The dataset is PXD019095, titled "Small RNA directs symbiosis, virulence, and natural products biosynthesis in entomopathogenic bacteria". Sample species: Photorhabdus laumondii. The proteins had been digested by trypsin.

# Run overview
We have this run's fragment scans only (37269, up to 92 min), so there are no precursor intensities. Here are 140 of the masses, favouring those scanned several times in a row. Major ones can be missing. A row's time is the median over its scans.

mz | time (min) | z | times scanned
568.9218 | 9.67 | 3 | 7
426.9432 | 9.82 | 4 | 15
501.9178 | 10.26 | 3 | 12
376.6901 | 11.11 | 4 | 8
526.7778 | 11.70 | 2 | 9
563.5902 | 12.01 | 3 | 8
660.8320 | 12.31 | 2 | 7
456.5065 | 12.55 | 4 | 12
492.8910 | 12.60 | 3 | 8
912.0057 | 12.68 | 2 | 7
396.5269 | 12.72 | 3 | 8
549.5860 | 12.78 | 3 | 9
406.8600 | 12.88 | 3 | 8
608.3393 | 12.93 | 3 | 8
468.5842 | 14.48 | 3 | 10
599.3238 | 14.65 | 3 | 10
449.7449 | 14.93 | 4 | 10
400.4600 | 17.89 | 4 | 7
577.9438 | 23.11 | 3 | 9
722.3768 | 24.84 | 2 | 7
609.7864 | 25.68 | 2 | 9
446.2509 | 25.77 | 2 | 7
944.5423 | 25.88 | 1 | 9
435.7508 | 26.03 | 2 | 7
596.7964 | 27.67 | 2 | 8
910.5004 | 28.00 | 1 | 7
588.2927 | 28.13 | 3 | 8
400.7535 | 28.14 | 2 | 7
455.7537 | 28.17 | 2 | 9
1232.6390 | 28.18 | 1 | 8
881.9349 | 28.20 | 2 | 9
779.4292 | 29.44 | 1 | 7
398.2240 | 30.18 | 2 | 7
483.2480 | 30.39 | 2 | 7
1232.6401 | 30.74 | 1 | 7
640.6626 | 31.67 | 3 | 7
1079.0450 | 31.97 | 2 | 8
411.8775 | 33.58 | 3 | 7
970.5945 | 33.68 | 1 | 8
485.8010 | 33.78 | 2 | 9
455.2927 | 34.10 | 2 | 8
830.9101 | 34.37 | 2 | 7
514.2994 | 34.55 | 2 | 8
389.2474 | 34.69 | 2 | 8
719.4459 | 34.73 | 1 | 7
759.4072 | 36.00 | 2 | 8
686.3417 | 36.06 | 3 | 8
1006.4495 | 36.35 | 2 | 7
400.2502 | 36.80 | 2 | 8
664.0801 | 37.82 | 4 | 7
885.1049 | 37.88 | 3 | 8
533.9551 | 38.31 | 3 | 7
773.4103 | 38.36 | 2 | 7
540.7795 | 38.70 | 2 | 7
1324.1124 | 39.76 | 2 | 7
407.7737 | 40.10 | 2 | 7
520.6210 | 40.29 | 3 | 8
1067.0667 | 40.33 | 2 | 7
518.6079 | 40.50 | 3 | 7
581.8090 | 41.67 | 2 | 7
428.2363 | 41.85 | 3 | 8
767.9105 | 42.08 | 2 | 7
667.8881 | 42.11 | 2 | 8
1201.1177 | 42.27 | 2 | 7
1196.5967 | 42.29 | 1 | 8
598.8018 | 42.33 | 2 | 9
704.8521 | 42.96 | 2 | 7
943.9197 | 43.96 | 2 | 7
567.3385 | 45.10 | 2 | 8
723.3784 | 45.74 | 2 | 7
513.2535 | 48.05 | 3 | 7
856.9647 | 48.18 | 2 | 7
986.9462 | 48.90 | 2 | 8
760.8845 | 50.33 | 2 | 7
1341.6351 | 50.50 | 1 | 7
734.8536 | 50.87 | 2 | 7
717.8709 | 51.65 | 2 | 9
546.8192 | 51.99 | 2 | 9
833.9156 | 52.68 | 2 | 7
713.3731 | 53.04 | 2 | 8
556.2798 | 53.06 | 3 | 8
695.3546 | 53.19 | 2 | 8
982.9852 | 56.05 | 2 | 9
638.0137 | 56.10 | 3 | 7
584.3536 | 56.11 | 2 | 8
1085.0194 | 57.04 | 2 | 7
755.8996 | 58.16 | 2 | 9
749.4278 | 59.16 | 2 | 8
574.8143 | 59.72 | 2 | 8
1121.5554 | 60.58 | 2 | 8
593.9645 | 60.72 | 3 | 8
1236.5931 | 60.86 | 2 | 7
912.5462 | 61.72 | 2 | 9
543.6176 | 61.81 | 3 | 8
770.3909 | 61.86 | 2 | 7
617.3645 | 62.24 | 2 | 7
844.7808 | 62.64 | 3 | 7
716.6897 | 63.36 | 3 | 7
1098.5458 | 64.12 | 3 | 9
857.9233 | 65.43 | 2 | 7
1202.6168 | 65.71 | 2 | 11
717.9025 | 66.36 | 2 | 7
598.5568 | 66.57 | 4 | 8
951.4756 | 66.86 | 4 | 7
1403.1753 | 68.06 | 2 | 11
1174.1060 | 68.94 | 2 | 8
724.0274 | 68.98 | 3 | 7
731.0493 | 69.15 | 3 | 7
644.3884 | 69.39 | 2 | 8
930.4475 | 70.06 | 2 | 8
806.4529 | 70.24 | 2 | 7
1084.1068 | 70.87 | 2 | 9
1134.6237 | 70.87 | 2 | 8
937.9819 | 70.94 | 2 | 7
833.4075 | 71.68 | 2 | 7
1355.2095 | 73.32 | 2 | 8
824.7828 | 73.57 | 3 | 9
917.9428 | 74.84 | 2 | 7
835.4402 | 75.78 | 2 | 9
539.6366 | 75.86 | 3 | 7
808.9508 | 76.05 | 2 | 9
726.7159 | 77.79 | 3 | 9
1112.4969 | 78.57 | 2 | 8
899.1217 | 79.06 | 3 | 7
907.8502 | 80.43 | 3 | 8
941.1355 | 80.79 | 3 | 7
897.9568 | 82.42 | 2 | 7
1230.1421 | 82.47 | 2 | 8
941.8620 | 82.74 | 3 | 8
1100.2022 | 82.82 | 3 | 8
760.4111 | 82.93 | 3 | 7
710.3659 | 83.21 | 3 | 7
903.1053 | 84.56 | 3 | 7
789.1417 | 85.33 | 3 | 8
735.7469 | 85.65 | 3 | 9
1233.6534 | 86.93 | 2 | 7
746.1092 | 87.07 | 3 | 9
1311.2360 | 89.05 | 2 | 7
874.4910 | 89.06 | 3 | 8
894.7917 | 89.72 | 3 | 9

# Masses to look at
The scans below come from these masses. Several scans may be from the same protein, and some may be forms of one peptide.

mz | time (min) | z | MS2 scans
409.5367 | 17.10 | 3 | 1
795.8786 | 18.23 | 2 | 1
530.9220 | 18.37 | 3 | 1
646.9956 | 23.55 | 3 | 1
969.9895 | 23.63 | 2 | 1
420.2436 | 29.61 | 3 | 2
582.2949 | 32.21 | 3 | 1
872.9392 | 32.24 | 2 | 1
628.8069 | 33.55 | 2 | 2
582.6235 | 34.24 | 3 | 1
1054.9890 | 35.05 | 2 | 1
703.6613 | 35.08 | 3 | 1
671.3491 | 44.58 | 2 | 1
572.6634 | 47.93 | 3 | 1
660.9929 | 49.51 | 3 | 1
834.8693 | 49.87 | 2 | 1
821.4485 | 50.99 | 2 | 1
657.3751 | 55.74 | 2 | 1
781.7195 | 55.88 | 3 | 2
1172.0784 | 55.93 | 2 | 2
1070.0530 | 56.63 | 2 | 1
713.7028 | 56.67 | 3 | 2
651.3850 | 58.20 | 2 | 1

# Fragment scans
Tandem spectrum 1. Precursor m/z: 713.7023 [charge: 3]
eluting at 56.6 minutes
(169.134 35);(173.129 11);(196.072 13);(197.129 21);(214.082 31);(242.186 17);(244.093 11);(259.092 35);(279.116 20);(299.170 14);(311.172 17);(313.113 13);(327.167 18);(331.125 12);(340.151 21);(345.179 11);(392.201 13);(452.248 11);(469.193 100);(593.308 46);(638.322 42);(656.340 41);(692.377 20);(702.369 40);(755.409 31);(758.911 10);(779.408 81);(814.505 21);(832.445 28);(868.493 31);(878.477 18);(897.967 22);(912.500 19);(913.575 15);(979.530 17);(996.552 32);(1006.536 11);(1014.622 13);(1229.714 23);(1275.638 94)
Fragment annotation: 214.082 b3-H2O | 242.186 internal-LK | 279.116 internal-MF | 327.167 b4-H2O | 345.179 b4 | 392.201 internal-LMF | 593.308 y5 | 638.322 y12++ | 692.377 y6 | 702.369 y13++ | 758.911 y14++ | 779.408 y7 | 832.445 y15++ | 878.477 y8 | 897.967 y16++ | 1006.536 y9 | 1275.638 y12
First choice: GSSLMFLKPGDQVSVSMLSR
Assignment confidence: very strong
Could also be: none
From: serine-type D-Ala-D-Ala carboxypeptidase (dacA, Q7N764)
Likely also present: AGDSVQLVGFGTFK, charge 2, m/z 713.37; its peaks: 244.093 b3 | 331.125 b4 | 452.248 y4 | 656.340 y6 | 755.409 y7 | 868.493 y8 | 996.552 y9

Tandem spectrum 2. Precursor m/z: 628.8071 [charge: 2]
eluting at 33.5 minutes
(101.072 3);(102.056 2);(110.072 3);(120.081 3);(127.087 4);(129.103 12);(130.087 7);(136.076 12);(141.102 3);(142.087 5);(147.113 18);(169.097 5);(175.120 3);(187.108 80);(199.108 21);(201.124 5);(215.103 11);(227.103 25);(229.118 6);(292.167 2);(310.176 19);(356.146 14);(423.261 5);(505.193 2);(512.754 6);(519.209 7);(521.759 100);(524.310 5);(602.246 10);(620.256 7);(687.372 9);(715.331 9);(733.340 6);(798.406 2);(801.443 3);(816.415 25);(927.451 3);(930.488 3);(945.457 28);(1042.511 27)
Fragment annotation: 102.056 imm(E) | 129.103 y1-H2O | 130.087 y1-NH3 | 136.076 imm(Y) | 147.113 y1 | 187.108 a2 | 199.108 internal-PE-CO | 215.103 b2 | 227.103 internal-PE | 292.167 y2-H2O | 310.176 y2 | 356.146 internal-PEE | 423.261 y3 | 512.754 y8-H2O++ | 519.209 internal-PEEY | 521.759 y8++ | 524.310 y4 | 620.256 internal-PEEYT | 687.372 y5 | 733.340 internal-PEEYTI | 798.406 y6-H2O | 816.415 y6 | 927.451 y7-H2O | 945.457 y7 | 1042.511 y8
First choice: DVPEEYTIYK
Assignment confidence: very strong
Could also be: none
From: serine-type D-Ala-D-Ala carboxypeptidase (dacA, Q7N764)

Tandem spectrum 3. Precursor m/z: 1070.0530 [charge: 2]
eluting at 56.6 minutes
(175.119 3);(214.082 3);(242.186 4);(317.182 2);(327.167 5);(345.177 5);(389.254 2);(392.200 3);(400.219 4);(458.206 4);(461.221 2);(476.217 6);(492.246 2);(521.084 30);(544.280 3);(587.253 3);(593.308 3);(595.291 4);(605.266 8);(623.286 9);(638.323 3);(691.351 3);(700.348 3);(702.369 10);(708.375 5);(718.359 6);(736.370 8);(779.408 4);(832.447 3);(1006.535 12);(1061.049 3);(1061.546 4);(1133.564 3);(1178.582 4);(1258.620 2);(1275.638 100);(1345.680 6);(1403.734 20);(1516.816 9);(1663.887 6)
The same neutral mass as scan 1, in a different charge state and at about the same time. The peaks in common include that scan's b4, y5, y7, y9, y12, y12++, y13++ and y15++.
Fragment annotation: 175.119 y1 | 214.082 b3-H2O | 242.186 internal-LK | 317.182 a4 | 327.167 b4-H2O | 345.177 b4 | 389.254 internal-FLK | 392.200 internal-LMF | 458.206 b5-H2O | 476.217 b5 | 593.308 y5 | 595.291 a6 | 623.286 b6 | 638.323 y12++ | 702.369 y13++ | 708.375 a7 | 718.359 b7-H2O | 736.370 b7 | 779.408 y7 | 832.447 y15++ | 1006.535 y9 | 1061.049 p-H2O++ | 1061.546 p-NH3++ | 1133.564 b11 | 1178.582 y11 | 1258.620 y12-NH3 | 1275.638 y12 | 1403.734 y13 | 1516.816 y14 | 1663.887 y15
First choice: GSSLMFLKPGDQVSVSMLSR
Assignment confidence: very strong
Could also be: none
From: serine-type D-Ala-D-Ala carboxypeptidase (dacA, Q7N764)

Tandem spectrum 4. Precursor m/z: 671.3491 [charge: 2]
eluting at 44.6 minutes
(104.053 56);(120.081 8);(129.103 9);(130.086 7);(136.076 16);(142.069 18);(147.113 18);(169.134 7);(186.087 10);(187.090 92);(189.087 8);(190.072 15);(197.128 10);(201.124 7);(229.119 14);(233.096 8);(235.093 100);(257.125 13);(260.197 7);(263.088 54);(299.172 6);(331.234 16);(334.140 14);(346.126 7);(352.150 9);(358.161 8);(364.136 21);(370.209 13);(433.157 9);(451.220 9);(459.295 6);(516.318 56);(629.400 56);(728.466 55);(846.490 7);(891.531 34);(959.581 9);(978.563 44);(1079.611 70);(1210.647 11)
Fragment annotation: 104.053 imm(M) | 129.103 y1-H2O | 130.086 y1-NH3 | 136.076 imm(Y) | 147.113 y1 | 186.087 internal-GQ | 189.087 internal-TS | 233.096 internal-MT | 235.093 a2 | 257.125 internal-GQA | 260.197 y2 | 263.088 b2 | 299.172 internal-IGQ | 331.234 y3 | 334.140 internal-TSY-H2O | 346.126 b3-H2O | 352.150 internal-TSY | 364.136 b3 | 370.209 internal-IGQA | 433.157 b4-H2O | 451.220 internal-TSYV | 459.295 y4 | 516.318 y5 | 629.400 y6 | 728.466 y7 | 891.531 y8 | 978.563 y9 | 1079.611 y10 | 1210.647 y11
First choice: MMTSYVIGQAIK
Assignment confidence: very strong
Could also be: none
From: serine-type D-Ala-D-Ala carboxypeptidase (dacA, Q7N764)

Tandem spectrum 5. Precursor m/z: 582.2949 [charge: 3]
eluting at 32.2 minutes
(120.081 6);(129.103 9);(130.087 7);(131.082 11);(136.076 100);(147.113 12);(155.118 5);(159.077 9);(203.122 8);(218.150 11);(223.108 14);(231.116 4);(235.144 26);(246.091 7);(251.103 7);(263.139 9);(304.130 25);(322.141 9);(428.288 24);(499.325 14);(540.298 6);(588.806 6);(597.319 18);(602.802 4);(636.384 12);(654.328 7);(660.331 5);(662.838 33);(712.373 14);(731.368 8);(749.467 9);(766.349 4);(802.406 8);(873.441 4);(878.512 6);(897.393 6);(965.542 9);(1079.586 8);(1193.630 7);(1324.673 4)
Fragment annotation: 129.103 y1-H2O | 130.087 y1-NH3 | 131.082 a2 | 136.076 imm(Y) | 147.113 y1 | 159.077 b2 | 203.122 internal-VM-CO | 218.150 y2 | 223.108 internal-SY-CO | 231.116 internal-VM | 235.144 internal-YV-CO | 246.091 internal-MN | 251.103 internal-SY | 263.139 internal-YV | 304.130 b3-H2O | 322.141 b3 | 428.288 y4 | 499.325 y5 | 540.298 y10++ | 588.806 y11-NH3++ | 597.319 y11++ | 636.384 y6 | 654.328 y12-NH3++ | 662.838 y12++ | 712.373 y13++ | 749.467 y7 | 878.512 y8 | 965.542 y9 | 1079.586 y10 | 1193.630 y11 | 1324.673 y12
First choice: ASYVMNNSELHAPLAK
Assignment confidence: very strong
Could also be: none
From: serine-type D-Ala-D-Ala carboxypeptidase (dacA, Q7N764)

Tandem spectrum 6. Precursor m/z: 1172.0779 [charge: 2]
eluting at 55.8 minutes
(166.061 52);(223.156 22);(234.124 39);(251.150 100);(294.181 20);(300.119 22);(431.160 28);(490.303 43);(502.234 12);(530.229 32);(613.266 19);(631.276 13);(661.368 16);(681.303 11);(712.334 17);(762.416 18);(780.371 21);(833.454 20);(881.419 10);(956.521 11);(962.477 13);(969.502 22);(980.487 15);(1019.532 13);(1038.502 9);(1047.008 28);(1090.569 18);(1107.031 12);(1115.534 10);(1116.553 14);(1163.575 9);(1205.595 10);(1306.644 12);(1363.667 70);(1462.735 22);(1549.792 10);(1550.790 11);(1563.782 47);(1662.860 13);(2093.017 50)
Fragment annotation: 223.156 a2 | 251.150 b2 | 294.181 y2 | 300.119 internal-PSD | 431.160 internal-PSDM | 490.303 y4 | 530.229 internal-PSDMV | 631.276 internal-PSDMVT | 661.368 y6 | 681.303 b6 | 762.416 y7 | 780.371 b7 | 833.454 y8 | 881.419 b8 | 962.477 b9-H2O | 980.487 b9 | 1019.532 y9 | 1047.008 y20++ | 1090.569 y10 | 1107.031 y21-NH3++ | 1115.534 y21++ | 1205.595 y11 | 1306.644 y12 | 1363.667 y13 | 1462.735 y14 | 1563.782 y15 | 1662.860 y16 | 2093.017 y20
First choice: IHPSDMVTVGTDAWATGNPVFK
Assignment confidence: very strong
Could also be: none
From: serine-type D-Ala-D-Ala carboxypeptidase (dacA, Q7N764)

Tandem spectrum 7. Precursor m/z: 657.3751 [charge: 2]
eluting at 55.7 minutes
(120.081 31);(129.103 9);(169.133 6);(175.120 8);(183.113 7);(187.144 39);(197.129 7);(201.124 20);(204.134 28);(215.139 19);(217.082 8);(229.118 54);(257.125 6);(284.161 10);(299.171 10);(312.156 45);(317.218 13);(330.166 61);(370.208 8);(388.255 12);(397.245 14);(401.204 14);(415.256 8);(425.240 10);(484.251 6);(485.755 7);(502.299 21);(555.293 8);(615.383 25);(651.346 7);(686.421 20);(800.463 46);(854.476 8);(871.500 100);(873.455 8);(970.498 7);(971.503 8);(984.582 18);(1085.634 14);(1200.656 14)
Fragment annotation: 129.103 y1-H2O | 187.144 internal-TI-CO | 197.129 internal-TI-H2O | 201.124 a2 | 204.134 y2 | 215.139 internal-TI | 217.082 internal-DT | 229.118 b2 | 257.125 internal-ANA | 299.171 internal-IAN | 312.156 b3-H2O | 317.218 y3 | 330.166 b3 | 370.208 internal-IANA | 388.255 y4 | 401.204 internal-DTIA | 425.240 b4-H2O | 502.299 y5 | 615.383 y6 | 686.421 y7 | 800.463 y8 | 854.476 y9-NH3 | 871.500 y9 | 984.582 y10 | 1085.634 y11 | 1200.656 y12
First choice: IDTIANALNALGK
Assignment confidence: very strong
Could also be: none
From: Antitoxin HicB 2 (hicB2, Q7MZD8)

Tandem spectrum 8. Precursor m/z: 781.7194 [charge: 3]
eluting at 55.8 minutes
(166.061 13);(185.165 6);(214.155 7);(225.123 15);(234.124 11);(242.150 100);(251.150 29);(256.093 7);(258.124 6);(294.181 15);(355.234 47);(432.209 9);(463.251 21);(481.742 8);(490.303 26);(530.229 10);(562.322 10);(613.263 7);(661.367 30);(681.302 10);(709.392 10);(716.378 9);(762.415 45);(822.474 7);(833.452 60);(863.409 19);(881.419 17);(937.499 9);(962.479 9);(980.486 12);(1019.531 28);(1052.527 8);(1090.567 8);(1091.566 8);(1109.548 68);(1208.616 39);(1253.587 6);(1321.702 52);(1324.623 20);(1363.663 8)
Same neutral mass as scan 6, at another charge and at about the same time. The peaks in common include scan 6's y2, y4, y6, y7, y8, y9, y10 and y13.
Fragment annotation: 251.150 b2 | 258.124 internal-AW | 294.181 y2 | 432.209 b8-H2O++ | 481.742 b9-H2O++ | 490.303 y4 | 530.229 internal-PSDMV | 661.367 y6 | 681.302 b6 | 762.415 y7 | 833.452 y8 | 863.409 b8-H2O | 881.419 b8 | 962.479 b9-H2O | 980.486 b9 | 1019.531 y9 | 1090.567 y10 | 1091.566 y10 13C | 1253.587 b12 | 1324.623 b13 | 1363.663 y13
First choice: IHPSDMVTVGTDAWATGNPVFK
Assignment confidence: very strong
Could also be: none
From: serine-type D-Ala-D-Ala carboxypeptidase (dacA, Q7N764)
Likely also present: IQLVGDDLFVTNTK, charge 2, m/z 781.93; its peaks: 242.150 b2 | 355.234 b3 | 463.251 y4 | 562.322 y5 | 709.392 y6 | 822.474 y7 | 937.499 y8 | 1052.527 y9 | 1109.548 y10 | 1208.616 y11 | 1321.702 y12

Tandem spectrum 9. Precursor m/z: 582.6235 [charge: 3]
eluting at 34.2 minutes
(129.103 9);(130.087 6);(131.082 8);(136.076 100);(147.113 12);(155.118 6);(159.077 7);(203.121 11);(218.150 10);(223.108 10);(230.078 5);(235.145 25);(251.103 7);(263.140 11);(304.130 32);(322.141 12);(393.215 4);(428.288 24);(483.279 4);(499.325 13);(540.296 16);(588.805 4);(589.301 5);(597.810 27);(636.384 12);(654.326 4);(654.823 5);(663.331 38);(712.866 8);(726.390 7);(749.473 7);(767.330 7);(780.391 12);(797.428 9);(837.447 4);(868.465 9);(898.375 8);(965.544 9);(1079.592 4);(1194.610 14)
Against scan 5, the neutral mass is about 0.99 Da heavier. Shared peaks include scan 5's y2, y4, y5, y6, y7, y9, y10 and y10++. Shifted by that mass, divided by the ion's charge: scan 5's y11 to 1194.610, y11++ to 597.810, y12++ to 663.331, y13++ to 712.866.
Fragment annotation: 129.103 y1-H2O | 130.087 y1-NH3 | 131.082 a2 | 136.076 imm(Y) | 147.113 y1 | 159.077 b2 | 218.150 y2 | 223.108 internal-SY-CO | 230.078 internal-N(+0.98)N | 235.145 internal-YV-CO | 251.103 internal-SY | 263.140 internal-YV | 304.130 b3-H2O | 322.141 b3 | 428.288 y4 | 483.279 y9++ | 499.325 y5 | 540.296 y10++ | 588.805 y11-H2O++ | 589.301 y11-NH3++ | 597.810 y11++ | 636.384 y6 | 654.326 y12-H2O++ | 654.823 y12-NH3++ | 663.331 y12++ | 712.866 y13++ | 749.473 y7 | 965.544 y9 | 1079.592 y10 | 1194.610 y11
First choice: ASYVMN(+0.98)NSELHAPLAK
Assignment confidence: strong
Could also be: ASYVMNN(+0.98)SELHAPLAK [very weak]
From: serine-type D-Ala-D-Ala carboxypeptidase (dacA, Q7N764)

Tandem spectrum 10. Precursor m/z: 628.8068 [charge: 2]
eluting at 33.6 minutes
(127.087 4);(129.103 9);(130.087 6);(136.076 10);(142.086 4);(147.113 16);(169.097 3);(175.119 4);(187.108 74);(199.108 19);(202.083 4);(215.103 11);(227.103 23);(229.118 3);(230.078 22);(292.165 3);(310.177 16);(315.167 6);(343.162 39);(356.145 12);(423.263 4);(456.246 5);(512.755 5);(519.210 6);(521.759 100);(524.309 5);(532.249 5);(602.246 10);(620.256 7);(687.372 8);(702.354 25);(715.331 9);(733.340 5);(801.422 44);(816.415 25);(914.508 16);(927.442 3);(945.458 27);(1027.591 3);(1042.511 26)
Same precursor as scan 2 and at about the same time. The peaks in common include that scan's y2, y3, y4, y5, y6, y7, y8 and y8++.
Fragment annotation: 129.103 y1-H2O | 130.087 y1-NH3 | 136.076 imm(Y) | 147.113 y1 | 187.108 a2 | 199.108 internal-PE-CO | 215.103 b2 | 227.103 internal-PE | 292.165 y2-H2O | 310.177 y2 | 356.145 internal-PEE | 423.263 y3 | 512.755 y8-H2O++ | 519.210 internal-PEEY | 521.759 y8++ | 524.309 y4 | 620.256 internal-PEEYT | 687.372 y5 | 733.340 internal-PEEYTI | 816.415 y6 | 927.442 y7-H2O | 945.458 y7 | 1042.511 y8
First choice: DVPEEYTIYK
Assignment confidence: very strong
Could also be: none
From: serine-type D-Ala-D-Ala carboxypeptidase (dacA, Q7N764)
Likely also present: NDLIVGINNER, charge 2, m/z 628.83; its peaks: 175.119 y1 | 230.078 b2 | 343.162 b3 | 456.246 b4 | 532.249 y4 | 702.354 y6 | 801.422 y7 | 914.508 y8 | 1027.591 y9

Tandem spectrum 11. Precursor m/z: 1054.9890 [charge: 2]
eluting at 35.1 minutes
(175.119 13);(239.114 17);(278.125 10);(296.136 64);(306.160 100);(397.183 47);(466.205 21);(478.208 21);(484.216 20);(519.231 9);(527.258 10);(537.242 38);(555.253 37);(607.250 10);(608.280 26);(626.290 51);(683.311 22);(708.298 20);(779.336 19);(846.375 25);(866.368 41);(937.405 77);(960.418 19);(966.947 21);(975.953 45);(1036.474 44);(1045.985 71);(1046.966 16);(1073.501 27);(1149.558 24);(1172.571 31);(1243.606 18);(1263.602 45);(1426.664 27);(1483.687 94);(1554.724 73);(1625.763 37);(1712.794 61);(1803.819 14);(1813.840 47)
Fragment annotation: 175.119 y1 | 239.114 internal-HT | 278.125 b3-H2O | 296.136 b3 | 306.160 y2 | 397.183 b4 | 466.205 b5-H2O | 478.208 y4 | 484.216 b5 | 527.258 a6 | 555.253 b6 | 607.250 y5 | 608.280 b7-H2O | 626.290 b7 | 683.311 b8 | 708.298 y6 | 779.336 y7 | 846.375 b9 | 866.368 y8 | 937.405 y9 | 960.418 b10 | 966.947 y19-H2O++ | 975.953 y19++ | 1036.474 y10 | 1045.985 p-H2O++ | 1073.501 b11 | 1149.558 y11 | 1172.571 b12 | 1243.606 b13 | 1263.602 y12 | 1426.664 y13 | 1483.687 y14 | 1554.724 y15 | 1625.763 y16 | 1712.794 y17 | 1803.819 b19 | 1813.840 y18
First choice: TGHTSAAGYNLVASATEGDMR
Assignment confidence: very strong
Could also be: none
From: serine-type D-Ala-D-Ala carboxypeptidase (dacA, Q7N764)

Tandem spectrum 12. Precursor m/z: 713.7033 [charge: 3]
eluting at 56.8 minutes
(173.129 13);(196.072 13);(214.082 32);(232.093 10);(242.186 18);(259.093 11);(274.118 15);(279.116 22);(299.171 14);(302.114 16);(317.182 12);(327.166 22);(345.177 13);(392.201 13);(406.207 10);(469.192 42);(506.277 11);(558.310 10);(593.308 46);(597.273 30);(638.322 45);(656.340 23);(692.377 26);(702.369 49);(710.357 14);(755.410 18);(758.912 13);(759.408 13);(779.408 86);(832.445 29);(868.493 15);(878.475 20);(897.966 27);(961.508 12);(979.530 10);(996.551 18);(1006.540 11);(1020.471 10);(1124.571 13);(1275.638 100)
Same precursor as scan 1 and at about the same time. Shared peaks include scan 1's y8, y9, y12, y12++, y13++, y14++, y15++ and y16++.
Fragment annotation: 214.082 b3-H2O | 232.093 b3 | 242.186 internal-LK | 279.116 internal-MF | 317.182 a4 | 327.166 b4-H2O | 345.177 b4 | 392.201 internal-LMF | 506.277 y4 | 593.308 y5 | 638.322 y12++ | 692.377 y6 | 702.369 y13++ | 758.912 y14++ | 759.408 y14++ 13C | 779.408 y7 | 832.445 y15++ | 878.475 y8 | 897.966 y16++ | 1006.540 y9 | 1275.638 y12
First choice: GSSLMFLKPGDQVSVSMLSR
Assignment confidence: very strong
Could also be: none
From: serine-type D-Ala-D-Ala carboxypeptidase (dacA, Q7N764)

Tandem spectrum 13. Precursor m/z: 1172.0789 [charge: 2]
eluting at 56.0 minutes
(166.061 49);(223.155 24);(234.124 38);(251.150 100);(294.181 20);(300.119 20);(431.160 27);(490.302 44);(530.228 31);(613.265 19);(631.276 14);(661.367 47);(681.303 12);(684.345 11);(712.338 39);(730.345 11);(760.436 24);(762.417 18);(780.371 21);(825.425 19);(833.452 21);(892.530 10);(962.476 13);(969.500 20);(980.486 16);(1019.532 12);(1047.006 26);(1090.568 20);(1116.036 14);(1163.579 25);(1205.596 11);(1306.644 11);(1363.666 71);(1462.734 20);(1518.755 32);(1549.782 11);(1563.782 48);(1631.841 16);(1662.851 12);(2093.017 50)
Same precursor as scan 6 and at about the same time. The peaks in common include scan 6's y11, y12, y13, y14, y15, y16, y20 and y20++.
Fragment annotation: 223.155 a2 | 251.150 b2 | 294.181 y2 | 300.119 internal-PSD | 431.160 internal-PSDM | 490.302 y4 | 530.228 internal-PSDMV | 631.276 internal-PSDMVT | 661.367 y6 | 681.303 b6 | 762.417 y7 | 780.371 b7 | 833.452 y8 | 962.476 b9-H2O | 980.486 b9 | 1019.532 y9 | 1047.006 y20++ | 1090.568 y10 | 1205.596 y11 | 1306.644 y12 | 1363.666 y13 | 1462.734 y14 | 1563.782 y15 | 1662.851 y16 | 2093.017 y20
First choice: IHPSDMVTVGTDAWATGNPVFK
Assignment confidence: very strong
Could also be: none
From: serine-type D-Ala-D-Ala carboxypeptidase (dacA, Q7N764)
Likely also present: AIENFHISNNTINDVPEFIR, charge 2, m/z 1172.09; its peaks: 712.338 b6 | 760.436 y6 | 825.425 b7 | 1518.755 y13 | 1631.841 y14

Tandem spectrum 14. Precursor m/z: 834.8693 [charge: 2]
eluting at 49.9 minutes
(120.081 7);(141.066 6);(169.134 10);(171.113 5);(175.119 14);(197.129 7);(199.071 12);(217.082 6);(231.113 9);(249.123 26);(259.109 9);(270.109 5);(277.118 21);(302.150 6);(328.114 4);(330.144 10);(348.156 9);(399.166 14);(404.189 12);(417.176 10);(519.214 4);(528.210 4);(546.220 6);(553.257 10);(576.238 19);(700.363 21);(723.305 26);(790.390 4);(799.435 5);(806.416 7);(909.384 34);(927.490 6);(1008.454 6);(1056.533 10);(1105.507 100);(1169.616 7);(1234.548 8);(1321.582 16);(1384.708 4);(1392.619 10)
Fragment annotation: 120.081 imm(F) | 169.134 internal-PV-CO | 175.119 y1 | 197.129 internal-PV | 199.071 internal-SE-H2O | 217.082 internal-SE | 249.123 a2 | 259.109 b2-H2O | 277.118 b2 | 330.144 b3-H2O | 348.156 b3 | 404.189 y3 | 417.176 b4-H2O | 519.214 y4 | 546.220 b5-H2O | 553.257 y9++ | 576.238 y5 | 723.305 y6 | 909.384 y7 | 1008.454 y8 | 1105.507 y9 | 1234.548 y10 | 1321.582 y11 | 1392.619 y12
First choice: EFASEPVWFGDNDR
Assignment confidence: very strong
Could also be: none
From: serine-type D-Ala-D-Ala carboxypeptidase (dacA, Q7N764)
Likely also present: AVISQLEQVPELGER, charge 2, m/z 834.45; its peaks: 171.113 b2 | 700.363 y6 | 799.435 y7 | 927.490 y8 | 1056.533 y9 | 1169.616 y10 | 1384.708 y12

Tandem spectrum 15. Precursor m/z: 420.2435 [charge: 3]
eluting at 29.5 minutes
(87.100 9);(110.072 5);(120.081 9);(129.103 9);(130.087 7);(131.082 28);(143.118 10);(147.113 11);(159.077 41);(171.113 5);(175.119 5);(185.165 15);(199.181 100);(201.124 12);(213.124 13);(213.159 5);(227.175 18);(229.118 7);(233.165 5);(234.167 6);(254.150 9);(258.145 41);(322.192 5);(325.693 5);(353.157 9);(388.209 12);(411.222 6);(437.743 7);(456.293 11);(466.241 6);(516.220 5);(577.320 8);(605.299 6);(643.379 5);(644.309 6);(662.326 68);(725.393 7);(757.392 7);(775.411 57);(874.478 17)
Fragment annotation: 110.072 imm(H) | 129.103 y1-H2O | 130.087 y1-NH3 | 131.082 internal-SA-CO | 143.118 internal-AV-CO | 147.113 y1 | 159.077 internal-SA | 171.113 internal-AV | 185.165 internal-VL-CO | 199.181 a2 | 201.124 internal-IS | 213.159 internal-VL | 227.175 b2 | 258.145 internal-SAV | 353.157 internal-GGHT | 388.209 y7++ | 411.222 y3 | 437.743 y8++ | 605.299 y5 | 644.309 y6-H2O | 662.326 y6 | 775.411 y7 | 874.478 y8
First choice: LISAVLGGHTYK
Assignment confidence: very strong
Could also be: none
From: serine-type D-Ala-D-Ala carboxypeptidase (dacA, Q7N764)

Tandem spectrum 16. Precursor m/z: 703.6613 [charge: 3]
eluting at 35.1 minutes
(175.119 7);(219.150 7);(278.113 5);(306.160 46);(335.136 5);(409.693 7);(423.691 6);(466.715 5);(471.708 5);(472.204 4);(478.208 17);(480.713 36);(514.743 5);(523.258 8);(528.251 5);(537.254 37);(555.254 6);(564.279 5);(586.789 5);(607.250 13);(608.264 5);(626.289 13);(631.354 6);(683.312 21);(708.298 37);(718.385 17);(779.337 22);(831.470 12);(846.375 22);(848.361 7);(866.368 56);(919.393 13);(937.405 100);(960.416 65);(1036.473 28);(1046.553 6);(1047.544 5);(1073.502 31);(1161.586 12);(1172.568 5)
Same neutral mass as scan 11, in a different charge state and at about the same time. The peaks in common include that scan's y2, y4, y5, y6, y7, y8, y9 and y10.
Fragment annotation: 175.119 y1 | 278.113 internal-YN | 306.160 y2 | 335.136 internal-GYN | 423.691 b9++ | 471.708 b10-H2O++ | 472.204 b10-NH3++ | 478.208 y4 | 480.713 b10++ | 528.251 b11-H2O++ | 537.254 b11++ | 555.254 b6 | 586.789 b12++ | 607.250 y5 | 626.289 b7 | 683.312 b8 | 708.298 y6 | 779.337 y7 | 846.375 b9 | 848.361 y8-H2O | 866.368 y8 | 919.393 y9-H2O | 937.405 y9 | 960.416 b10 | 1036.473 y10 | 1073.502 b11 | 1172.568 b12
First choice: TGHTSAAGYNLVASATEGDMR
Assignment confidence: very strong
Could also be: none
From: serine-type D-Ala-D-Ala carboxypeptidase (dacA, Q7N764)

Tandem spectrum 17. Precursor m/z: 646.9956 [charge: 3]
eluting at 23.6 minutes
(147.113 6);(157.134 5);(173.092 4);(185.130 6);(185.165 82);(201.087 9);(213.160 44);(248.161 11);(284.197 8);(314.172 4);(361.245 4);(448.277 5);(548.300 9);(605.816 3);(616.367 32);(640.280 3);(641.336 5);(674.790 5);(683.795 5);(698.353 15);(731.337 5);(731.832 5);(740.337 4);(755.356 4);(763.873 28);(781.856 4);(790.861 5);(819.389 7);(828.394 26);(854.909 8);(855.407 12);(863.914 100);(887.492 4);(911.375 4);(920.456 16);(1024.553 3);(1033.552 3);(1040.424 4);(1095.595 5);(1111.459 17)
Fragment annotation: 147.113 y1 | 157.134 internal-LA-CO | 173.092 internal-AE-CO | 185.130 internal-LA | 185.165 a2 | 201.087 internal-AE | 213.160 b2 | 248.161 y2 | 284.197 b3 | 314.172 internal-LAE | 361.245 y3 | 448.277 y4 | 548.300 y10++ | 605.816 y11++ | 616.367 y6 | 641.336 y12++ | 698.353 y13++ | 755.356 y14-NH3++ | 763.873 y14++ | 819.389 y15-H2O++ | 828.394 y15++ | 854.909 y16-H2O++ | 855.407 y16-NH3++ | 863.914 y16++ | 887.492 y8 | 920.456 y17++ | 1024.553 y9 | 1095.595 y10
First choice: VLAEMNADAHRDPASLTK
Assignment confidence: very strong
Could also be: none
From: serine-type D-Ala-D-Ala carboxypeptidase (dacA, Q7N764)

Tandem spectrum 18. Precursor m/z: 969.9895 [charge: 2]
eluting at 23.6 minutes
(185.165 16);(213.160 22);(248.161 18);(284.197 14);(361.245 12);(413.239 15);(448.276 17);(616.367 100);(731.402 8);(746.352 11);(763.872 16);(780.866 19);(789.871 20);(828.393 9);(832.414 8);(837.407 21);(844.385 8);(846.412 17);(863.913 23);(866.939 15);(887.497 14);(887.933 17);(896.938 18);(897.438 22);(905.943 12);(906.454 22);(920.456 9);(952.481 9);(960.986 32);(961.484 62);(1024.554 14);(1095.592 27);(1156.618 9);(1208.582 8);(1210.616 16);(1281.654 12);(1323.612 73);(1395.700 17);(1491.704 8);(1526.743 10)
The same neutral mass as scan 17, at another charge and at about the same time. Shared peaks include scan 17's y6, y8, y9, y10, y14++, y15++, y16++ and y17++.
Fragment annotation: 185.165 a2 | 213.160 b2 | 248.161 y2 | 284.197 b3 | 361.245 y3 | 413.239 b4 | 448.276 y4 | 616.367 y6 | 746.352 b14++ | 763.872 y14++ | 780.866 b15-H2O++ | 789.871 b15++ | 828.393 y15++ | 837.407 b16-H2O++ | 844.385 b8 | 846.412 b16++ | 863.913 y16++ | 887.497 y8 | 887.933 b17-H2O++ | 896.938 b17++ | 897.438 b17++ 13C | 920.456 y17++ | 960.986 p-H2O++ | 961.484 p-NH3++ | 1024.554 y9 | 1095.592 y10 | 1208.582 b11 | 1210.616 y11 | 1281.654 y12 | 1323.612 b12 | 1395.700 y13 | 1491.704 b14 | 1526.743 y14
First choice: VLAEMNADAHRDPASLTK
Assignment confidence: very strong
Could also be: none
From: serine-type D-Ala-D-Ala carboxypeptidase (dacA, Q7N764)

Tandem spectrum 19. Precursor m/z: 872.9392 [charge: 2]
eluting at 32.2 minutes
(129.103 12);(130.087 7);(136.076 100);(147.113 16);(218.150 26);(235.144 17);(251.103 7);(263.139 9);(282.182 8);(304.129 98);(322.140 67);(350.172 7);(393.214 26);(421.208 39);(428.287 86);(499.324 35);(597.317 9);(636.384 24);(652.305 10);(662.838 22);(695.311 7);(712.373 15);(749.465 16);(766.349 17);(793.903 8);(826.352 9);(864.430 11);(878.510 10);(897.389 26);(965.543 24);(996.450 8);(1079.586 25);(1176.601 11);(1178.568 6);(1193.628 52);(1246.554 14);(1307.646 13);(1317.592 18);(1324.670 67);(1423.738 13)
The same neutral mass as scan 5, in a different charge state and at about the same time. The peaks in common include that scan's y8, y9, y10, y11, y11++, y12, y12++ and y13++.
Fragment annotation: 129.103 y1-H2O | 130.087 y1-NH3 | 136.076 imm(Y) | 147.113 y1 | 218.150 y2 | 235.144 internal-YV-CO | 251.103 internal-SY | 263.139 internal-YV | 282.182 internal-APL | 304.129 b3-H2O | 322.140 b3 | 350.172 internal-SYV | 393.214 a4 | 421.208 b4 | 428.287 y4 | 499.324 y5 | 597.317 y11++ | 636.384 y6 | 662.838 y12++ | 712.373 y13++ | 749.465 y7 | 793.903 y14++ | 864.430 p-NH3++ | 878.510 y8 | 965.543 y9 | 1079.586 y10 | 1176.601 y11-NH3 | 1193.628 y11 | 1246.554 b11 | 1307.646 y12-NH3 | 1317.592 b12 | 1324.670 y12 | 1423.738 y13
First choice: ASYVMNNSELHAPLAK
Assignment confidence: very strong
Could also be: none
From: serine-type D-Ala-D-Ala carboxypeptidase (dacA, Q7N764)

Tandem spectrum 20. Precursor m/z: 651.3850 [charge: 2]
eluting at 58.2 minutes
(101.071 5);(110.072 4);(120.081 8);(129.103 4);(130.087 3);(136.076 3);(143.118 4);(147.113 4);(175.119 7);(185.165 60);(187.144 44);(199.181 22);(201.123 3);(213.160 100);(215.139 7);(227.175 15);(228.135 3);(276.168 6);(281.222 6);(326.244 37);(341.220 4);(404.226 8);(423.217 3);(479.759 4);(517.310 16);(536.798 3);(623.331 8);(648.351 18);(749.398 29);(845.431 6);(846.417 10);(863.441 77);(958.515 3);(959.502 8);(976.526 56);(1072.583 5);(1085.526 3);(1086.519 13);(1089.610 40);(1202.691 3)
Fragment annotation: 101.071 imm(Q) | 175.119 y1 | 185.165 a2 | 199.181 internal-LL-CO | 213.160 b2 | 227.175 internal-LL | 228.135 internal-LN | 276.168 y2 | 326.244 b3 | 341.220 internal-LLN | 404.226 y3 | 423.217 y7-H2O++ | 479.759 y8-H2O++ | 517.310 y4 | 536.798 y9-NH3++ | 648.351 y5 | 749.398 y6 | 845.431 y7-H2O | 846.417 y7-NH3 | 863.441 y7 | 958.515 y8-H2O | 959.502 y8-NH3 | 976.526 y8 | 1072.583 y9-NH3 | 1089.610 y9 | 1202.691 y10
First choice: VLLLNTMLQTR
Assignment confidence: very strong
Could also be: none
From: Antitoxin HicB 2 (hicB2, Q7MZD8)

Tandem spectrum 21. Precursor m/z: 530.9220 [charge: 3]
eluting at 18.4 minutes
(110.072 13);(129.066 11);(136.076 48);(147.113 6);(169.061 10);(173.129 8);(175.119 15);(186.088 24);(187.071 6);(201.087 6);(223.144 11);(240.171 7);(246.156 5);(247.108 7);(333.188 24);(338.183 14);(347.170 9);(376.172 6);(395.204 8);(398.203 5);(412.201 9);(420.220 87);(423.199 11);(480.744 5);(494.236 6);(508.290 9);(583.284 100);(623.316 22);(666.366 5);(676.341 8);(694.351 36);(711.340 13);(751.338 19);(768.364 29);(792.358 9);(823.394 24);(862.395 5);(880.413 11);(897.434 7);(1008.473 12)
Fragment annotation: 110.072 imm(H) | 136.076 imm(Y) | 173.129 a2 | 175.119 y1 | 186.088 internal-GQ | 187.071 internal-DA | 201.087 internal-AE | 246.156 y2 | 333.188 y3 | 338.183 b3 | 347.170 y6-H2O++ | 376.172 y7-NH3++ | 395.204 b4 | 412.201 b8++ | 420.220 y4 | 423.199 internal-HGLD | 508.290 b5 | 583.284 y5 | 623.316 b6 | 666.366 a7 | 676.341 b7-H2O | 694.351 b7 | 711.340 y6 | 751.338 y7-NH3 | 768.364 y7 | 823.394 b8 | 880.413 b9 | 1008.473 b10
First choice: TVHGLDAEGQYSSAR
Assignment confidence: very strong
Could also be: none
From: serine-type D-Ala-D-Ala carboxypeptidase (dacA, Q7N764)

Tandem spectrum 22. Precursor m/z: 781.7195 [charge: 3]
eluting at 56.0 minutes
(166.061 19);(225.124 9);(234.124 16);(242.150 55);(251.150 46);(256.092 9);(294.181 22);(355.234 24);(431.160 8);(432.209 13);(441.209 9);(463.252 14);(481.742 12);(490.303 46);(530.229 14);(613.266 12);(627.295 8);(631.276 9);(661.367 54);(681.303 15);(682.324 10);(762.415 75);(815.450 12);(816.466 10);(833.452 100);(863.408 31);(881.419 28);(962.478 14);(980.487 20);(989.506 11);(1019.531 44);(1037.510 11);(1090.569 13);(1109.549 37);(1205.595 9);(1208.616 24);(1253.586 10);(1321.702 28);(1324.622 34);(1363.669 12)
Same precursor as scan 8 and at about the same time. Recurring here: scan 8's y2, y4, y6, y7, y8, y9, y10 and y13.
Fragment annotation: 251.150 b2 | 294.181 y2 | 431.160 internal-PSDM | 432.209 b8-H2O++ | 441.209 b8++ | 481.742 b9-H2O++ | 490.303 y4 | 530.229 internal-PSDMV | 627.295 b12++ | 631.276 internal-PSDMVT | 661.367 y6 | 681.303 b6 | 762.415 y7 | 833.452 y8 | 863.408 b8-H2O | 881.419 b8 | 962.478 b9-H2O | 980.487 b9 | 1019.531 y9 | 1037.510 b10 | 1090.569 y10 | 1205.595 y11 | 1253.586 b12 | 1324.622 b13 | 1363.669 y13
First choice: IHPSDMVTVGTDAWATGNPVFK
Assignment confidence: very strong
Could also be: none
From: serine-type D-Ala-D-Ala carboxypeptidase (dacA, Q7N764)
Likely also present: IQLVGDDLFVTNTK, charge 2, m/z 781.93; its peaks: 242.150 b2 | 355.234 b3 | 463.252 y4 | 1109.549 y10 | 1208.616 y11 | 1321.702 y12

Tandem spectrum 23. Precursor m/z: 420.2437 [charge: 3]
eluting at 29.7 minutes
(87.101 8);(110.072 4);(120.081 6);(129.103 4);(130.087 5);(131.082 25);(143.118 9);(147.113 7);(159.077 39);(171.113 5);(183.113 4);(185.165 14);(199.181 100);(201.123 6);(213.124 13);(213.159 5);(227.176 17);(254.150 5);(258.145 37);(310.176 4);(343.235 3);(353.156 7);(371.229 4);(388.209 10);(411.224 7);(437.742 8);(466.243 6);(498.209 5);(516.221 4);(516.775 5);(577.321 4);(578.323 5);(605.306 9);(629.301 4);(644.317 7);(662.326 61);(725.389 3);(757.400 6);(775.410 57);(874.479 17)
Same precursor as scan 15 and at about the same time. Recurring here: scan 15's y1, y3, y5, y6, y7, y7++, y8 and y8++.
Fragment annotation: 110.072 imm(H) | 129.103 y1-H2O | 130.087 y1-NH3 | 131.082 internal-SA-CO | 143.118 internal-AV-CO | 147.113 y1 | 159.077 internal-SA | 171.113 internal-AV | 183.113 internal-IS-H2O | 185.165 internal-VL-CO | 199.181 a2 | 201.123 internal-IS | 213.159 internal-VL | 227.176 b2 | 258.145 internal-SAV | 310.176 y2 | 353.156 internal-GGHT | 371.229 internal-ISAV | 388.209 y7++ | 411.224 y3 | 437.742 y8++ | 516.775 y10++ | 605.306 y5 | 644.317 y6-H2O | 662.326 y6 | 757.400 y7-H2O | 775.410 y7 | 874.479 y8
First choice: LISAVLGGHTYK
Assignment confidence: very strong
Could also be: none
From: serine-type D-Ala-D-Ala carboxypeptidase (dacA, Q7N764)

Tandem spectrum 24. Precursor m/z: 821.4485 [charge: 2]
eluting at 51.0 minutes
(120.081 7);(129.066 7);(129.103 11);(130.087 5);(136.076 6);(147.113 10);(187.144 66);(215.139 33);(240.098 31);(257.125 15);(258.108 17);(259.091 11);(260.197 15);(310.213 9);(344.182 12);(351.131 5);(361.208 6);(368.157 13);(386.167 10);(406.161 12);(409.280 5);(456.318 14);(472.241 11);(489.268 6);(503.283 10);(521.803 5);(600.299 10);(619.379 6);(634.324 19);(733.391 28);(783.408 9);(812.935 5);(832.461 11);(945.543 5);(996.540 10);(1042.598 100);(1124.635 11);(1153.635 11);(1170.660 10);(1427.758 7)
Fragment annotation: 129.103 y1-H2O | 130.087 y1-NH3 | 147.113 y1 | 187.144 a2 | 215.139 b2 | 240.098 internal-EQ-H2O | 257.125 internal-QQ | 258.108 internal-EQ | 260.197 y2 | 310.213 internal-PLV | 344.182 b3 | 368.157 internal-EQQ-H2O | 386.167 internal-EQQ | 409.280 internal-PLVV | 472.241 b4 | 503.283 y4 | 521.803 y9++ | 600.299 b5 | 634.324 y5 | 733.391 y6 | 812.935 p-NH3++ | 832.461 y7 | 945.543 y8 | 1042.598 y9 | 1153.635 y10-NH3 | 1170.660 y10 | 1427.758 y12
First choice: TIEQQPLVVMNEIK
Assignment confidence: very strong
Could also be: none
From: serine-type D-Ala-D-Ala carboxypeptidase (dacA, Q7N764)

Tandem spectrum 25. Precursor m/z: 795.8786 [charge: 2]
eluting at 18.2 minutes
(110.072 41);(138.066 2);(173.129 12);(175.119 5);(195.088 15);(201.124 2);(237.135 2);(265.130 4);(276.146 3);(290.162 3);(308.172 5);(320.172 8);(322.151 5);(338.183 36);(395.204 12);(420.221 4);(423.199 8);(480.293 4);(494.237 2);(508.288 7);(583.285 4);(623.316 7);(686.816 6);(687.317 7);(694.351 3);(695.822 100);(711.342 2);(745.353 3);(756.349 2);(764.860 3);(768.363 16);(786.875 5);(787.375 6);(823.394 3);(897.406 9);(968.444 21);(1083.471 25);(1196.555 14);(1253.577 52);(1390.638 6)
The same neutral mass as scan 21, at another charge and at about the same time. Shared peaks include scan 21's b6, b7, b8, y1, y4, y5, y6 and y7.
Fragment annotation: 110.072 imm(H) | 173.129 a2 | 175.119 y1 | 195.088 internal-HG | 201.124 b2 | 237.135 internal-VH | 308.172 internal-HGL | 320.172 b3-H2O | 338.183 b3 | 395.204 b4 | 420.221 y4 | 423.199 internal-HGLD | 480.293 a5 | 508.288 b5 | 583.285 y5 | 623.316 b6 | 686.816 y13-H2O++ | 687.317 y13-H2O++ 13C | 694.351 b7 | 695.822 y13++ | 711.342 y6 | 745.353 y14++ | 768.363 y7 | 786.875 p-H2O++ | 787.375 p-H2O++ 13C | 823.394 b8 | 897.406 y8 | 968.444 y9 | 1083.471 y10 | 1196.555 y11 | 1253.577 y12 | 1390.638 y13
First choice: TVHGLDAEGQYSSAR
Assignment confidence: very strong
Could also be: none
From: serine-type D-Ala-D-Ala carboxypeptidase (dacA, Q7N764)

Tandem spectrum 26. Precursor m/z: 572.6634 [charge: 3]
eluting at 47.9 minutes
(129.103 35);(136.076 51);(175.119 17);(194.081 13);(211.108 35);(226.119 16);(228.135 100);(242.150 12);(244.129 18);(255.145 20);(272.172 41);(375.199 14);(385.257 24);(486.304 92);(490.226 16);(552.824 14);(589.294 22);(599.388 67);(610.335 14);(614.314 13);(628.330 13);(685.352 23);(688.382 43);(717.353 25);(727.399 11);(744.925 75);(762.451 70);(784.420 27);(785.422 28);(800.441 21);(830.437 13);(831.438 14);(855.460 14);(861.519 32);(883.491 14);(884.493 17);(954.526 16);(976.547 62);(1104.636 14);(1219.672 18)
Fragment annotation: 136.076 imm(Y) | 175.119 y1 | 211.108 b2-NH3 | 228.135 b2 | 242.150 internal-QL | 244.129 internal-DK | 255.145 y2-NH3 | 272.172 y2 | 385.257 y3 | 486.304 y4 | 552.824 y9++ | 599.388 y5 | 610.335 y10++ | 688.382 y12++ | 744.925 y13++ | 762.451 y6 | 800.441 y14-NH3++ | 855.460 b8 | 861.519 y7 | 954.526 b9 | 976.547 y8 | 1104.636 y9 | 1219.672 y10
First choice: VQLGVDKDVYLTIPR
Assignment confidence: very strong
Could also be: none
From: serine-type D-Ala-D-Ala carboxypeptidase (dacA, Q7N764)
Likely also present: KGDEIAAVVLQVDAER, charge 3, m/z 571.64; its peaks: 375.199 y3 | 490.226 y4 | 589.294 y5 | 614.314 b6 | 685.352 b7 | 717.353 y6 | 784.420 b8 | 830.437 y7 | 883.491 b9

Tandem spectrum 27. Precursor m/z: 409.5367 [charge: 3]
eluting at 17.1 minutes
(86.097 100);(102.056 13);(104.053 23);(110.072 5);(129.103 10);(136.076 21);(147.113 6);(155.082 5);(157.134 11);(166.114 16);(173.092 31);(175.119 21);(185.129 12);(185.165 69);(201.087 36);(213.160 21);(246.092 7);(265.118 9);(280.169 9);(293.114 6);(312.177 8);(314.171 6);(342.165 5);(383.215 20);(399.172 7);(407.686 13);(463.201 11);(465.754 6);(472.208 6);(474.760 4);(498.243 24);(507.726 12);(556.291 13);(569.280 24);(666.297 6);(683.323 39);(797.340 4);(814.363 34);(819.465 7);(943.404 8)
Relative to scan 18, this peptide measures about 712.38 Da lighter. Shared peaks include scan 18's b2. Moved by the same mass: that scan's y8 to 175.119 (y1 here), y9 to 312.177 (y2 here), y10 to 383.215 (y3 here), y11 to 498.243 (y4 here), y12 to 569.280 (y5 here).
Fragment annotation: 86.097 imm(L/I) | 102.056 imm(E) | 104.053 imm(M) | 110.072 imm(H) | 157.134 internal-LA-CO | 173.092 internal-AE-CO | 175.119 y1 | 185.129 internal-LA | 185.165 a2 | 201.087 internal-AE | 213.160 b2 | 246.092 internal-MN | 312.177 y2 | 314.171 internal-LAE | 342.165 y6++ | 383.215 y3 | 399.172 y7-NH3++ | 407.686 y7++ | 463.201 y8-H2O++ | 472.208 y8++ | 498.243 y4 | 507.726 y9++ | 569.280 y5 | 666.297 y6-NH3 | 683.323 y6 | 797.340 y7-NH3 | 814.363 y7 | 943.404 y8
First choice: VLAEMNADAHR
Assignment confidence: very strong
Could also be: none
From: serine-type D-Ala-D-Ala carboxypeptidase (dacA, Q7N764)

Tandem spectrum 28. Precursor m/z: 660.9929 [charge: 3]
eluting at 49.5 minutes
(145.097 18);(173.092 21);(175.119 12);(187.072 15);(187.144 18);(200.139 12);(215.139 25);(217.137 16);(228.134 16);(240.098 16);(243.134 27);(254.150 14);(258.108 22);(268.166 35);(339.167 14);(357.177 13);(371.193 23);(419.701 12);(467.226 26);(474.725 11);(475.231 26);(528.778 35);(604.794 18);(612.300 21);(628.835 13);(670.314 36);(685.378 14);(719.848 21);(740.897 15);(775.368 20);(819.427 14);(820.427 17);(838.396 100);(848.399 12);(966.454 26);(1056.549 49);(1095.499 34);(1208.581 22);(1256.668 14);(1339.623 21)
Fragment annotation: 145.097 a2 | 173.092 b2 | 175.119 y1 | 187.144 internal-TL-CO | 200.139 internal-QV-CO | 215.139 internal-TL | 228.134 internal-QV | 240.098 internal-EQ-H2O | 243.134 internal-LE | 258.108 internal-EQ | 268.166 b3-H2O | 339.167 internal-EQV-H2O | 357.177 internal-EQV | 371.193 internal-LEQ | 419.701 y6++ | 474.725 y7-H2O++ | 604.794 y9++ | 612.300 y4 | 670.314 y10++ | 719.848 y11++ | 775.368 y12-NH3++ | 838.396 y6 | 848.399 y13++ | 966.454 y7 | 1095.499 y8 | 1208.581 y9 | 1339.623 y10
First choice: ATLEQVMLEQPEHWNR
Assignment confidence: very strong
Could also be: none
From: D-tagatose-bisphosphate aldolase, class II, non-catalytic subunit (GPY51_08835, A0A6L9JIF7)

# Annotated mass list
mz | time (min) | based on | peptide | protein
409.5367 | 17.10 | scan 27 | VLAEMNADAHR | dacA
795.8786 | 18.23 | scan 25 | TVHGLDAEGQYSSAR | dacA
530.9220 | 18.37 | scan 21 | TVHGLDAEGQYSSAR | dacA
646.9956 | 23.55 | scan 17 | VLAEMNADAHRDPASLTK | dacA
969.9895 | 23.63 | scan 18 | VLAEMNADAHRDPASLTK | dacA
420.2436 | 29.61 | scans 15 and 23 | LISAVLGGHTYK | dacA
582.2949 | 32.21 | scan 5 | ASYVMNNSELHAPLAK | dacA
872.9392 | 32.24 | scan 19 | ASYVMNNSELHAPLAK | dacA
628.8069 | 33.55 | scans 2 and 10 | DVPEEYTIYK | dacA
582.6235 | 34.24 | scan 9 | ASYVMN(+0.98)NSELHAPLAK (site uncertain) | dacA
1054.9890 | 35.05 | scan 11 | TGHTSAAGYNLVASATEGDMR | dacA
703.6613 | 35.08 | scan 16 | TGHTSAAGYNLVASATEGDMR | dacA
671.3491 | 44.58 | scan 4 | MMTSYVIGQAIK | dacA
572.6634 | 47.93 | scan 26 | VQLGVDKDVYLTIPR | dacA
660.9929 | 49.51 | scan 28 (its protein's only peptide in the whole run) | ATLEQVMLEQPEHWNR | D-tagatose-bisphosphate aldolase, class II, non-catalytic subunit (A0A6L9JIF7) (rests on one peptide)
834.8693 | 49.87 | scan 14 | EFASEPVWFGDNDR | dacA
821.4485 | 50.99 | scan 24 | TIEQQPLVVMNEIK | dacA
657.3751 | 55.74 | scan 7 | IDTIANALNALGK | hicB2
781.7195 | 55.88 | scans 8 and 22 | IHPSDMVTVGTDAWATGNPVFK | dacA
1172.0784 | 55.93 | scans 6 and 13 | IHPSDMVTVGTDAWATGNPVFK | dacA
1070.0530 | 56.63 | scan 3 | GSSLMFLKPGDQVSVSMLSR | dacA
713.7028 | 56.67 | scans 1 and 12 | GSSLMFLKPGDQVSVSMLSR | dacA
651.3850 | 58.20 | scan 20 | VLLLNTMLQTR | hicB2

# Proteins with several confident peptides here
- Scans 1, 2, 3, 4, 5, 6, 8, 9, 10, 11, 12, 13, 14, 15, 16, 17, 18, 19, 21, 22, 23, 24, 25, 26 and 27: 13 peptides of serine-type D-Ala-D-Ala carboxypeptidase (dacA, Q7N764). These scans cover residues 45-74, 78-119, 164-178, 190-199, 229-261, 289-317, 325-340 and 355-368 of its 389 residues.
- Scans 7 and 20: 2 peptides of Antitoxin HicB 2 (hicB2, Q7MZD8). These scans cover residues 81-91 and 120-132 of its 139 residues.